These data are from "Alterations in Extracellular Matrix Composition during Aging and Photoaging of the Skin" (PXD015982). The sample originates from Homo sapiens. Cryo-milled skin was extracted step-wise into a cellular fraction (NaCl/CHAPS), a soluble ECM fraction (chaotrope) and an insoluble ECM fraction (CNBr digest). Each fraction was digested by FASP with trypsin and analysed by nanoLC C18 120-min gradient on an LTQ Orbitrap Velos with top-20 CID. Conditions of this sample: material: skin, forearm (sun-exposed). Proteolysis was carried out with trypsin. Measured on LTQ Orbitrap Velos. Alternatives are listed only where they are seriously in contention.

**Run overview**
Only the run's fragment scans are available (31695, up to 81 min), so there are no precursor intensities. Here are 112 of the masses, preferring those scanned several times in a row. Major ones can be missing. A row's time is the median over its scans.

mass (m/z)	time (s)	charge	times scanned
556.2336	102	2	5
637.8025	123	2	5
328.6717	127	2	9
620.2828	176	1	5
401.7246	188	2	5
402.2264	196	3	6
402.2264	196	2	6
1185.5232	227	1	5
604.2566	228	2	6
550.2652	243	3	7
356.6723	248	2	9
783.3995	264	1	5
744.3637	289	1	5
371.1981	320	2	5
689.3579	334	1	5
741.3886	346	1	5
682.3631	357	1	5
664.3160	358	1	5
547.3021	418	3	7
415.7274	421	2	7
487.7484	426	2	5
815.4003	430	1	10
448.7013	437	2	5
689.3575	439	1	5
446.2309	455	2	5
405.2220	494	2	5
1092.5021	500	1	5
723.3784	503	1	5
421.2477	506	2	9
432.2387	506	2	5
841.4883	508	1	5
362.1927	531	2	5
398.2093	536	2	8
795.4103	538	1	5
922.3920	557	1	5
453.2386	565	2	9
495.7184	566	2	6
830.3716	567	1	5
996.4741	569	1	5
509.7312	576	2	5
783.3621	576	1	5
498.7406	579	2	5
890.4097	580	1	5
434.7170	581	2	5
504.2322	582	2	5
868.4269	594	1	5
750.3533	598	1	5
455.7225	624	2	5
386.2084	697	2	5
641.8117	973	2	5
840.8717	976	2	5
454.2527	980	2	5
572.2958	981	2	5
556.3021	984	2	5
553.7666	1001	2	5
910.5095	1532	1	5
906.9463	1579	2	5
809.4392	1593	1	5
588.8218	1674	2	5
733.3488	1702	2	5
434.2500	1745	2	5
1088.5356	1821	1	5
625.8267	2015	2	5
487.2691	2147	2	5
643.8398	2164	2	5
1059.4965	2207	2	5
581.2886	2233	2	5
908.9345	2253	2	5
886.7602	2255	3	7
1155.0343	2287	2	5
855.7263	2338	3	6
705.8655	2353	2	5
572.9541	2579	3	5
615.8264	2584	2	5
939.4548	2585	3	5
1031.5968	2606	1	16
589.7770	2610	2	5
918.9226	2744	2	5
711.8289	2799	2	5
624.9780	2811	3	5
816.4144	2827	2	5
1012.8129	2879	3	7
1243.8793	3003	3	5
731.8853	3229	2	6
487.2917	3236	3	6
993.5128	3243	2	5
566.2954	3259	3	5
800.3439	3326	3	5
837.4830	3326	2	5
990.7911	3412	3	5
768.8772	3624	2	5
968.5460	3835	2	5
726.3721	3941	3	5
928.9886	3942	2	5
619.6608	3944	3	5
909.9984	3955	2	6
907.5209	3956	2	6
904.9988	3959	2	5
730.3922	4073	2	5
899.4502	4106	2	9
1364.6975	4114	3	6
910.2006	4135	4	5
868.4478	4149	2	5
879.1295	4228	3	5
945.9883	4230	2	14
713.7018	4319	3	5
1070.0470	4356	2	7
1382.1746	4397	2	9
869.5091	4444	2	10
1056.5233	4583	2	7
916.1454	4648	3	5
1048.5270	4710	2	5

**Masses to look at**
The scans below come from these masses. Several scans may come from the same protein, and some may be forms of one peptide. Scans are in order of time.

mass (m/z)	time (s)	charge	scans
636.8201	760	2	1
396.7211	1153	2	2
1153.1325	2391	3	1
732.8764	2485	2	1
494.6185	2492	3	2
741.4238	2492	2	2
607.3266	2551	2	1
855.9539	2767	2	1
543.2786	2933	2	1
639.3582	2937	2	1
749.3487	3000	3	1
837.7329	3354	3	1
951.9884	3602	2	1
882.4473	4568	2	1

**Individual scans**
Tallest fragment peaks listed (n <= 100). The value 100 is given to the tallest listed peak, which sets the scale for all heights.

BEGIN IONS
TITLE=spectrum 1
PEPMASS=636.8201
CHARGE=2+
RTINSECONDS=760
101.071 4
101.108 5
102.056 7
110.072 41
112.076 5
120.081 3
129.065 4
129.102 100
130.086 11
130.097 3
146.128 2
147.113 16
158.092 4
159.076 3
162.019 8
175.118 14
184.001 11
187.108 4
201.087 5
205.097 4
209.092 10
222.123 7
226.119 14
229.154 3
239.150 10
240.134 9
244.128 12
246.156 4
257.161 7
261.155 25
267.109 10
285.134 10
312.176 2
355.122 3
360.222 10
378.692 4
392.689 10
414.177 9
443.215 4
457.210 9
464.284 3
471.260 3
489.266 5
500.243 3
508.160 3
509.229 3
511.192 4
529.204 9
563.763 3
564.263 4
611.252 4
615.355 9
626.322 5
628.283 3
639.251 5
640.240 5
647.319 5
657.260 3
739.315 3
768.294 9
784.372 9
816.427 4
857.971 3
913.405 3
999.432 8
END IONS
ID: KQQDFHEVNK
Conf.: 99%
Protein: Sciellin (SCEL, O95171)
Fragment annotation: 101.071 imm. Q, 101.108 a1, 102.056 imm. E, 110.072 imm. H, 120.081 imm. F, 129.102 y1-18, 130.086 y1-17, 147.113 y1, 239.150 b2-18, 240.134 b2-17, 244.128 y2-17, 257.161 b2, 261.155 y2, 360.222 y3, 378.692 y6-17^2, 392.689 b6^2, 414.177 FHE internal, 457.210 b7^2, 471.260 y4-18, 489.266 y4, 500.243 b4, 529.204 DFHE internal, 563.763 b9^2, 564.263 y9-17^2, 626.322 y5, 647.319 b5, 784.372 b6, 913.405 b7

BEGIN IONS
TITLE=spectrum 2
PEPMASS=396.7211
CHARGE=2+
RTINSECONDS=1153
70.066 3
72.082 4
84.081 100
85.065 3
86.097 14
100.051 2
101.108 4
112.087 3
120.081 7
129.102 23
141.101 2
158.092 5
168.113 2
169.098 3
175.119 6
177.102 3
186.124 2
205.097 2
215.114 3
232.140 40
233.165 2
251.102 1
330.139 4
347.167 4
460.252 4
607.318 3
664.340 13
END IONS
ID: KGFIDGR
Conf.: 99%
Protein: Desmoplakin (DSP, P15924)
Fragment annotation: 84.081 imm. K-17, 86.097 imm. L/I, 101.108 a1, 112.087 imm. R-17, 120.081 imm. F, 158.092 y1-17, 168.113 b2-18, 169.098 b2-17, 175.119 y1, 177.102 GF-28 internal, 186.124 b2, 205.097 GF internal, 215.114 y2-17, 232.140 y2, 330.139 y3-17, 347.167 y3, 460.252 y4, 607.318 y5, 664.340 y6

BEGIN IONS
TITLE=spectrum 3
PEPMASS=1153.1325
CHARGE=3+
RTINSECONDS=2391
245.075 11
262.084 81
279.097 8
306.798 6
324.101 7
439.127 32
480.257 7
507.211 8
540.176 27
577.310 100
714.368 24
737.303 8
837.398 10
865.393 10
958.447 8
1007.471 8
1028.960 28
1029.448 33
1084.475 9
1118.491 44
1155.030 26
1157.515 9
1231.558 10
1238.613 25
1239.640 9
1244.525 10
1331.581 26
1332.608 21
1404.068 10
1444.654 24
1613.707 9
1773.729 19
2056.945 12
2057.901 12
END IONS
ID: not identified

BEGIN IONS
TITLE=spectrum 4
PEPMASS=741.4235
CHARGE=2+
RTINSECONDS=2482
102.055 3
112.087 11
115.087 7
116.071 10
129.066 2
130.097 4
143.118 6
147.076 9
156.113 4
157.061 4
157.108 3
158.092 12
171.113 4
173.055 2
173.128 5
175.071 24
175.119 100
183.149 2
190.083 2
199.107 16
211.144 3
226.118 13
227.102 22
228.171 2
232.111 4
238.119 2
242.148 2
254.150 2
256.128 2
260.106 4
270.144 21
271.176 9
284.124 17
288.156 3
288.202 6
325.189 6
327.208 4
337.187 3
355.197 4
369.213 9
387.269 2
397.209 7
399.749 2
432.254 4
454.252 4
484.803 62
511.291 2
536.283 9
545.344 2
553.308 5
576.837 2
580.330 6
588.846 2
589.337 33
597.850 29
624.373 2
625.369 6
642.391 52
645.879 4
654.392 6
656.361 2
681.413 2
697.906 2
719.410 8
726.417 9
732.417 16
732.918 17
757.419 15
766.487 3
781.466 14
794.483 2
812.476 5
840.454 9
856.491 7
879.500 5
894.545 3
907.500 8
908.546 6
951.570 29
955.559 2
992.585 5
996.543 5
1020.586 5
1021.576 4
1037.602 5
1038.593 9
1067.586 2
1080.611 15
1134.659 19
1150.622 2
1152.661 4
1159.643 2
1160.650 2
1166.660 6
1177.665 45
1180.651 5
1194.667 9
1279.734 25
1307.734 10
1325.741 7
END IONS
ID: SSLPEGIRPGTVLR
Conf.: 99%
Protein: Galectin-7 (LGALS7, P47929)
Fragment annotation: 102.055 imm. E, 112.087 imm. R-17, 143.118 GI-28 internal, 147.076 a2, 157.061 b2-18, 157.108 y1-18, 158.092 y1-17, 171.113 GI internal, 175.071 b2, 175.119 y1, 183.149 LP-28 internal, 199.107 PE-28 internal, 211.144 LP internal, 227.102 PE internal, 238.119 PGT-18 internal, 256.128 PGT internal, 270.144 b3-18, 271.176 y2-17, 284.124 PEG internal, 288.156 b3, 288.202 y2, 355.197 PGTV internal, 387.269 y3, 397.209 LPEG internal, 399.749 y7^2, 484.803 y9^2, 545.344 y5, 553.308 PEGIR internal, 588.846 y11-18^2, 589.337 y11-17^2, 597.850 y11^2, 625.369 y6-17, 642.391 y6, 645.879 y12-17^2, 654.392 y12^2, 697.906 y13^2, 732.417 precursor-18^2, 732.918 precursor-17^2, 781.466 y7-17, 840.454 b8, 894.545 y8-17, 951.570 y9-17, 1080.611 y10-17, 1177.665 y11-17, 1279.734 a13, 1307.734 b13

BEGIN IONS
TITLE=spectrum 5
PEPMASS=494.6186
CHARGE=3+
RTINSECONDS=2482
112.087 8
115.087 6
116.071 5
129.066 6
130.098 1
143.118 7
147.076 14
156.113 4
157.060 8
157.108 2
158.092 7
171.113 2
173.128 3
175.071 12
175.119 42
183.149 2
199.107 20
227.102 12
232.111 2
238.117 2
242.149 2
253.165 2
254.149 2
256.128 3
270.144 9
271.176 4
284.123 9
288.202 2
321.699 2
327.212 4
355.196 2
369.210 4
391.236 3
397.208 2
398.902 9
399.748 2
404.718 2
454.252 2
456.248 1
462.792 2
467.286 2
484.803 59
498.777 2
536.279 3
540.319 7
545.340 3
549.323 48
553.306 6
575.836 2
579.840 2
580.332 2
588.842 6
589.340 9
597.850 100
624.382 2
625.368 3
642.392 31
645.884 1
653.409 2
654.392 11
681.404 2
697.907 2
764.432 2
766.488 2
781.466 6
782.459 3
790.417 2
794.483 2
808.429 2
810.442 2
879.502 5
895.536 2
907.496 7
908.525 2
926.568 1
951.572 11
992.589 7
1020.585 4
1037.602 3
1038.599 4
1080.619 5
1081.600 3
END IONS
The same neutral mass as scan 4, in a different charge state and at about the same time. Shared peaks include scan 4's y2, y5, y6, y7^2, y9^2, y11^2, y12^2 and y13^2.
ID: SSLPEGIRPGTVLR
Conf.: 99%
Protein: Galectin-7 (LGALS7, P47929)
Fragment annotation: 112.087 imm. R-17, 143.118 GI-28 internal, 147.076 a2, 157.060 b2-18, 157.108 y1-18, 158.092 y1-17, 171.113 GI internal, 175.071 b2, 175.119 y1, 199.107 PE-28 internal, 227.102 PE internal, 238.117 PGT-18 internal, 256.128 PGT internal, 270.144 b3-18, 271.176 y2-17, 284.123 PEG internal, 288.202 y2, 321.699 y6^2, 327.212 GIR internal, 355.196 PGTV internal, 391.236 y7-17^2, 397.208 LPEG internal, 398.902 y11^3, 399.748 y7^2, 484.803 y9^2, 540.319 y10-18^2, 545.340 y5, 549.323 y10^2, 553.306 PEGIR internal, 588.842 y11-18^2, 589.340 y11-17^2, 597.850 y11^2, 624.382 y6-18, 625.368 y6-17, 642.392 y6, 645.884 y12-17^2, 654.392 y12^2, 697.907 y13^2, 781.466 y7-17, 951.572 y9-17, 1080.619 y10-17

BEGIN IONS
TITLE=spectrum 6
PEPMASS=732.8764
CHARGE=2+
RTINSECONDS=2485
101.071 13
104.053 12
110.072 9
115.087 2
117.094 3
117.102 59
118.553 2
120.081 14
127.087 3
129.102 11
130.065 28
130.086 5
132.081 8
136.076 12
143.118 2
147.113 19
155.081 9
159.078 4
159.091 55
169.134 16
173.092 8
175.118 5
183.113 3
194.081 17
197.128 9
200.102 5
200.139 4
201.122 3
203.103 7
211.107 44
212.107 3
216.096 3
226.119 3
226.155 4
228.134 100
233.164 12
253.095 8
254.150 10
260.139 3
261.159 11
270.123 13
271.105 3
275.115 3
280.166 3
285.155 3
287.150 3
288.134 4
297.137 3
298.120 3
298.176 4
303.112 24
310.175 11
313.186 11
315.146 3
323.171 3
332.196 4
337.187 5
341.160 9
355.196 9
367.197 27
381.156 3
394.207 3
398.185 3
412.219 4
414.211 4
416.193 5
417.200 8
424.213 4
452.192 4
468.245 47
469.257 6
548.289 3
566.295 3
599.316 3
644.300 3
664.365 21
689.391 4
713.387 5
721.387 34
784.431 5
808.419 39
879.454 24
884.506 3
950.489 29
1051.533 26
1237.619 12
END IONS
ID: VQWTAASGPVTGYK
Conf.: 99%
Protein: Collagen alpha-1(VII) chain (COL7A1, Q02388)
Fragment annotation: 101.071 imm. Q, 127.087 GP-28 internal, 129.102 y1-18, 130.086 y1-17, 136.076 imm. Y, 147.113 y1, 155.081 GP internal, 159.091 imm. W, 169.134 PV-28 internal, 173.092 TA internal, 183.113 VT-18 internal, 197.128 PV internal, 200.139 a2, 201.122 VT internal, 211.107 b2-17, 216.096 ASG internal, 228.134 b2, 254.150 GPV internal, 260.139 WT-28 internal, 270.123 WT-18 internal, 280.166 PVT-18 internal, 287.150 QW-28 internal, 288.134 WT internal, 298.176 PVT internal, 310.175 y2, 315.146 QW internal, 355.196 GPVT internal, 367.197 y3, 414.211 b3, 416.193 QWT internal, 468.245 y4, 664.365 y6, 721.387 y7, 808.419 y8, 879.454 y9, 950.489 y10, 1051.533 y11, 1237.619 y12

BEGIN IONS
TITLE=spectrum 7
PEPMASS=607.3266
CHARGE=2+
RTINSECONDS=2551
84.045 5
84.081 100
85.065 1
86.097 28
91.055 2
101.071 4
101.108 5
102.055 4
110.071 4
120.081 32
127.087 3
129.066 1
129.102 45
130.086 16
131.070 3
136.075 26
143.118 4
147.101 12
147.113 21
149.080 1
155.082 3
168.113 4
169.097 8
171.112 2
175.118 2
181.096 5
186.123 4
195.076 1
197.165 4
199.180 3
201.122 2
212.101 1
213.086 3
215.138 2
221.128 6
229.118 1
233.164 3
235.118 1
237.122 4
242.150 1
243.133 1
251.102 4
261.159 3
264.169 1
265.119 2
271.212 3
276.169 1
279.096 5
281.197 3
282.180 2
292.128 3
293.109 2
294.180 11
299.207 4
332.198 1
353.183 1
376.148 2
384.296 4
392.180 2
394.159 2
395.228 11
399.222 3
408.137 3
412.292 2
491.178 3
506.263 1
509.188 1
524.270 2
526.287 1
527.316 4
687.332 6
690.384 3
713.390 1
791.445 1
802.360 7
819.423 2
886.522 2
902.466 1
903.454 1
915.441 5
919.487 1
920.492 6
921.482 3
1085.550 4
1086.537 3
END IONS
ID: KGLIDYETFK
Conf.: 99%
Protein: Desmoplakin (DSP, P15924)
Fragment annotation: 84.045 imm. E-18, 84.081 imm. K-17, 86.097 imm. L/I, 101.108 a1, 102.055 imm. E, 120.081 imm. F, 129.102 y1-18, 130.086 y1-17, 136.075 imm. Y, 143.118 GL-28 internal, 147.113 y1, 168.113 b2-18, 169.097 b2-17, 171.112 GL internal, 186.123 b2, 201.122 ID-28 internal, 229.118 ID internal, 251.102 DY-28 internal, 271.212 a3, 276.169 y2-18, 279.096 DY internal, 281.197 b3-18, 282.180 b3-17, 294.180 y2, 299.207 b3, 376.148 YET-18 internal, 384.296 a4, 392.180 IDY internal, 394.159 YET internal, 395.228 y3, 399.222 GLID internal, 408.137 DYE internal, 412.292 b4, 506.263 y4-18, 509.188 DYET internal, 524.270 y4, 527.316 b5, 687.332 y5, 690.384 b6, 802.360 y6, 819.423 b7, 902.466 b8-18, 915.441 y7, 1085.550 y9

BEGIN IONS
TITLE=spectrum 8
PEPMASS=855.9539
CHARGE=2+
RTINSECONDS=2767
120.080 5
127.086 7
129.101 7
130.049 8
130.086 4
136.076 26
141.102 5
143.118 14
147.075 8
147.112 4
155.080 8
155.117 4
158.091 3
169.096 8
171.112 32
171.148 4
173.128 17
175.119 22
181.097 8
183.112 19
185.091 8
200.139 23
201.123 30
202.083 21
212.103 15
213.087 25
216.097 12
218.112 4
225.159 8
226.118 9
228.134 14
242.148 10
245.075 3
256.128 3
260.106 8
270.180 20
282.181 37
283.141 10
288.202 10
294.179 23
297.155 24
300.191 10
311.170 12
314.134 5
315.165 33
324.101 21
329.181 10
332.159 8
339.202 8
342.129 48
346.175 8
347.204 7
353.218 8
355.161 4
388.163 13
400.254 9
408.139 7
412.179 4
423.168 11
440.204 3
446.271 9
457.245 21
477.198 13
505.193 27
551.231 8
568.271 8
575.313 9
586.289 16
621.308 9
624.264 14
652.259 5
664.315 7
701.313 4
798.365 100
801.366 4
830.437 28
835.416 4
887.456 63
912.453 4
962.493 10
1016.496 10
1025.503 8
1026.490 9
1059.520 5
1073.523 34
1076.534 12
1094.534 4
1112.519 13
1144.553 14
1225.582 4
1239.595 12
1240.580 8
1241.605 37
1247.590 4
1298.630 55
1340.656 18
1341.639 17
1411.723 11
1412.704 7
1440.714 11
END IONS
ID: LSVLGPAGEGPSAEVTAR
Conf.: 99%
Protein: Collagen alpha-1(VII) chain (COL7A1, Q02388)
Fragment annotation: 158.091 y1-17, 173.128 a2, 175.119 y1, 183.112 b2-18, 201.123 b2, 226.118 GPA internal, 256.128 PSA internal, 270.180 VLG internal, 282.181 b3-18, 283.141 GPAG internal, 300.191 b3, 339.202 LGPA internal, 347.204 y3, 355.161 PAGE internal, 412.179 PAGEG internal, 446.271 y4, 575.313 y5, 621.308 y13^2, 830.437 y8, 887.456 y9, 1016.496 y10, 1073.523 y11, 1144.553 y12, 1241.605 y13, 1298.630 y14, 1411.723 y15

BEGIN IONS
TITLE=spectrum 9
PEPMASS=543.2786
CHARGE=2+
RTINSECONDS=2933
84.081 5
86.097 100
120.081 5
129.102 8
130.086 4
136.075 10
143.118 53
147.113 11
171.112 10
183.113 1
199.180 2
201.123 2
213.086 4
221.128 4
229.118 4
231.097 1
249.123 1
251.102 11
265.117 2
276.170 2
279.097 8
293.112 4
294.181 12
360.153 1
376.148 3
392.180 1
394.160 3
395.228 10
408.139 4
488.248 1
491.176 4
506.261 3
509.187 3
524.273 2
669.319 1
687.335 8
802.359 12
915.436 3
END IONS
Compared with scan 7, the neutral mass is about 128.10 Da lighter. Shared peaks include that scan's y1, y2, y3, y4, y5, y6 and y7. Moved by the same mass: scan 7's b3 to 171.112 (b2 here).
ID: GLIDYETFK
Conf.: 99%
Protein: Desmoplakin (DSP, P15924)
Fragment annotation: 84.081 imm. K-17, 86.097 imm. L/I, 120.081 imm. F, 129.102 y1-18, 130.086 y1-17, 136.075 imm. Y, 143.118 a2, 147.113 y1, 171.112 b2, 201.123 ID-28 internal, 213.086 ET-18 internal, 221.128 TF-28 internal, 229.118 ID internal, 231.097 ET internal, 249.123 TF internal, 251.102 DY-28 internal, 265.117 YE-28 internal, 276.170 y2-18, 279.097 DY internal, 293.112 YE internal, 294.181 y2, 376.148 YET-18 internal, 392.180 IDY internal, 394.160 YET internal, 395.228 y3, 408.139 DYE internal, 506.261 y4-18, 509.187 DYET internal, 524.273 y4, 669.319 y5-18, 687.335 y5, 802.359 y6, 915.436 y7

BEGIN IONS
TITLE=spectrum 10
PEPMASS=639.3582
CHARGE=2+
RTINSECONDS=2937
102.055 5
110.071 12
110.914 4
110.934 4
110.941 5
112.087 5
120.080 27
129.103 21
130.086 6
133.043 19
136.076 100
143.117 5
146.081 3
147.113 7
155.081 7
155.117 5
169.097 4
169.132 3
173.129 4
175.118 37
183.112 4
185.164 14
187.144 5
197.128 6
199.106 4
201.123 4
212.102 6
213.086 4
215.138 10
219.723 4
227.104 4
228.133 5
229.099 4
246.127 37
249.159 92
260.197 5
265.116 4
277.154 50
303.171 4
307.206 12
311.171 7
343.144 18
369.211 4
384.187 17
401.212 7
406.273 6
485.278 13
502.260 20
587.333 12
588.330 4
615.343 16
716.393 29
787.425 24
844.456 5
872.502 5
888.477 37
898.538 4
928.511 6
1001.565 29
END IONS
ID: YLITATLTPER
Conf.: 99%
Protein: EMILIN-2 (EMILIN2, Q9BXX0)
Fragment annotation: 102.055 imm. E, 112.087 imm. R-17, 136.076 imm. Y, 175.118 y1, 187.144 IT-28 internal, 197.128 IT-18 internal, 199.106 TP internal, 215.138 IT internal, 249.159 a2, 277.154 b2, 384.187 y3-17, 401.212 y3, 502.260 y4, 615.343 y5, 716.393 y6, 787.425 y7, 888.477 y8, 1001.565 y9

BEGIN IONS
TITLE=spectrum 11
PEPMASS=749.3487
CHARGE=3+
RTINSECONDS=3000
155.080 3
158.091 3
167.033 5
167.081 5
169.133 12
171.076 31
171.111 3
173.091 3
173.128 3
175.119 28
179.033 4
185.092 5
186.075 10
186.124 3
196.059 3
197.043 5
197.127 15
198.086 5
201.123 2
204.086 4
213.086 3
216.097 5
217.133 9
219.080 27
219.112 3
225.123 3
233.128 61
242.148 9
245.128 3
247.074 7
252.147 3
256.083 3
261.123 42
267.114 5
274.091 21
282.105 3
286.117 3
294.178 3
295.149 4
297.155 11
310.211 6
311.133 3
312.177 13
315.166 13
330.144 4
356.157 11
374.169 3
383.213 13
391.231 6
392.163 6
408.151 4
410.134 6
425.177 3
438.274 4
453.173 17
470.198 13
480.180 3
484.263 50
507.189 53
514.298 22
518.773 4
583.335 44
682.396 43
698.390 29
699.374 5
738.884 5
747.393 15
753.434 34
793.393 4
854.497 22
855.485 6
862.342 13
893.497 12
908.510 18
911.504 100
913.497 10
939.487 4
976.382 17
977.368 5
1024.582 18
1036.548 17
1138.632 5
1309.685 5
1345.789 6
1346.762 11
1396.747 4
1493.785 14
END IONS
ID: DMPYMDPSGNNLGTAVVTAHR
Conf.: 99%
Protein: Collagen alpha-1(VII) chain (COL7A1, Q02388)
Fragment annotation: 155.080 TA-18 internal, 158.091 y1-17, 167.081 PS-18 internal, 171.111 LG internal, 173.091 TA internal, 173.128 VT-28 internal, 175.119 y1, 185.092 PS internal, 201.123 VT internal, 213.086 DP internal, 219.080 a2, 233.128 PY-28 internal, 247.074 b2, 261.123 PY internal, 295.149 y2-17, 312.177 y2, 356.157 PSGN internal, 383.213 y3, 392.163 MPY internal, 410.134 YMD internal, 470.198 PSGNN internal, 484.263 y4, 507.189 b4, 583.335 y5, 682.396 y6, 738.884 y15-17^2, 747.393 y15^2, 753.434 y7, 893.497 y9-18, 911.504 y9, 1024.582 y10, 1138.632 y11, 1309.685 y13, 1396.747 y14, 1493.785 y15
Likely co-fragmented peptide: QSVFPFESGKPFK (2+, m/z 749.39): 216.097 b2, 294.178 y2, 315.166 b3, 391.231 y3, 939.487 y8, 1036.548 y9

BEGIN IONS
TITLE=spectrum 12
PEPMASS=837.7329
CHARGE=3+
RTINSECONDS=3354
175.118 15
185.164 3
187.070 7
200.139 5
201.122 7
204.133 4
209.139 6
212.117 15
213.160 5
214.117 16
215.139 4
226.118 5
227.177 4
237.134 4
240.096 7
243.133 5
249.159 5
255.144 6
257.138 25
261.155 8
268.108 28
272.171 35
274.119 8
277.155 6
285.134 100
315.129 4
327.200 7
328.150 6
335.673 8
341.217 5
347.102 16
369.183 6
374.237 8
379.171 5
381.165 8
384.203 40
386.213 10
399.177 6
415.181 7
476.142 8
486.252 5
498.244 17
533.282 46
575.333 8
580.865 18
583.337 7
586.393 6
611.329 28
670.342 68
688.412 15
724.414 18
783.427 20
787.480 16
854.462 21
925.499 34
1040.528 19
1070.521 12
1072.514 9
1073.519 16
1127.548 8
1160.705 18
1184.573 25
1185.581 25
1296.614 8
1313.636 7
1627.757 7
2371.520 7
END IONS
ID: FHVNLLC[Carbamidomethyl]GEEQGSDAALHFNPR
Conf.: 99%
Protein: Galectin-7 (LGALS7, P47929)
Fragment annotation: 175.118 y1, 187.070 GE internal, 209.139 HV-28 internal, 214.117 VN internal, 227.177 LL internal, 237.134 HV internal, 255.144 y2-17, 257.138 a2, 272.171 y2, 285.134 b2, 315.129 EQG internal, 327.200 VNL internal, 335.673 y5^2, 341.217 NLL internal, 347.102 C[Carbamidomethyl]GE internal, 369.183 y3-17, 384.203 b3, 386.213 y3, 399.177 HFN internal, 476.142 C[Carbamidomethyl]GEE internal, 498.244 b4, 533.282 y4, 583.337 a5, 611.329 b5, 670.342 y5, 724.414 b6, 783.427 y6, 854.462 y7, 925.499 y8, 1040.528 y9, 1070.521 b9, 1127.548 y10, 1184.573 y11, 1185.581 y11 13C, 1627.757 y15
Likely co-fragmented peptide: IEDGVPQHLVLVLGGK (2+, m/z 837.48): 204.133 y2, 243.133 b2, 261.155 y3, 374.237 y4, 415.181 b4, 586.393 y6

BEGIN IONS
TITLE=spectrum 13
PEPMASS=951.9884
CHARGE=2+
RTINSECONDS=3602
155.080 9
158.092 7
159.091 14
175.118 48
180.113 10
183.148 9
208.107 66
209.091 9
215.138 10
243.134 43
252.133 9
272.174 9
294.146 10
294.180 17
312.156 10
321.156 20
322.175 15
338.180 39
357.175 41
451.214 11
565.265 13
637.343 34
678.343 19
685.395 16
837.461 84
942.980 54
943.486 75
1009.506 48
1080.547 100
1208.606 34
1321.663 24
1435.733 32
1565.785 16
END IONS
ID: QPLENLQAGDSIWIYR
Conf.: 99%
Protein: Sciellin (SCEL, O95171)
Fragment annotation: 158.092 y1-17, 159.091 imm. W, 175.118 y1, 208.107 b2-18, 209.091 b2-17, 215.138 LE-28 internal, 243.134 LE internal, 321.156 y2-17, 322.175 b3-17, 338.180 y2, 357.175 LEN internal, 451.214 b4-17, 565.265 b5-17, 637.343 y4, 678.343 b6-17, 837.461 y6, 942.980 precursor-18^2, 943.486 precursor-17^2, 1009.506 y8, 1080.547 y9, 1208.606 y10, 1435.733 y12, 1565.785 b14

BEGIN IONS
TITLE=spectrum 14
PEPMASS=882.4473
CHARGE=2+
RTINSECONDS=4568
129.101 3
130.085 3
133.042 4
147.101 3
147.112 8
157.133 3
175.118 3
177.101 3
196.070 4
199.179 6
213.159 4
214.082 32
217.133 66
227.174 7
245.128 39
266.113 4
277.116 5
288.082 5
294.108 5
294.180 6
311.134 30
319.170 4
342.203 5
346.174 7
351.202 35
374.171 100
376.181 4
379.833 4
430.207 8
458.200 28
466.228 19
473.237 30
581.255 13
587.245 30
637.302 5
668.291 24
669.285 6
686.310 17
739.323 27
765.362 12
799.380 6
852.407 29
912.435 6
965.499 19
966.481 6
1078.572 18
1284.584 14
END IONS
ID: [Formyl]-GQPFEVLIIASDDGFK
Conf.: 90%
Protein: Galectin-7 (LGALS7, P47929)
Fragment annotation: 129.101 y1-18, 130.085 y1-17, 147.112 y1, 196.070 b2-18, 199.179 LI-28 internal, 213.159 VL internal, 214.082 b2, 217.133 PF-28 internal, 227.174 LI internal, 245.128 PF internal, 277.116 FE internal, 288.082 DDG internal, 294.108 b3-17, 294.180 y2, 311.134 b3, 342.203 EVL internal, 351.202 y3, 374.171 PFE internal, 430.207 a4, 458.200 b4, 466.228 y4, 473.237 PFEV internal, 581.255 y5, 587.245 b5, 668.291 y6, 669.285 b6-17, 686.310 b6, 739.323 y7, 852.407 y8, 965.499 y9, 1078.572 y10

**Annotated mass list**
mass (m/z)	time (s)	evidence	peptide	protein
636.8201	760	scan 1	KQQDFHEVNK	SCEL
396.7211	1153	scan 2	KGFIDGR	DSP
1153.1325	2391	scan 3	unknown	-
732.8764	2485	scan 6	VQWTAASGPVTGYK	COL7A1
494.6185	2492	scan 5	SSLPEGIRPGTVLR	LGALS7
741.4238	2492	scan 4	SSLPEGIRPGTVLR	LGALS7
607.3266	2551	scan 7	KGLIDYETFK	DSP
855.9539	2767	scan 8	LSVLGPAGEGPSAEVTAR	COL7A1
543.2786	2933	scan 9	GLIDYETFK	DSP
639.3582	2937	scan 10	YLITATLTPER	EMILIN2
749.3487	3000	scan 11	DMPYMDPSGNNLGTAVVTAHR	COL7A1
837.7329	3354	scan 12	FHVNLLC[Carbamidomethyl]GEEQGSDAALHFNPR	LGALS7
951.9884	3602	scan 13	QPLENLQAGDSIWIYR	SCEL
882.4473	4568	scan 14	[Formyl]-GQPFEVLIIASDDGFK	LGALS7

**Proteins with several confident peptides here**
- Scans 1 and 13: 2 peptides of Sciellin (SCEL, O95171). These scans cover residues 26-35 and 655-670 of its 688 residues.
- Scans 2, 7 and 9: 3 peptides of Desmoplakin (DSP, P15924). These scans cover residues 2485-2494 and 2753-2759 of its 2871 residues.
- Scans 4, 5, 12 and 14: 3 peptides of Galectin-7 (LGALS7, P47929). These scans cover residues 8-21, 33-54 and 84-99 of its 136 residues.
- Scans 6, 8 and 11: 3 peptides of Collagen alpha-1(VII) chain (COL7A1, Q02388). These scans cover residues 250-263, 934-951 and 1123-1143 of its 2944 residues.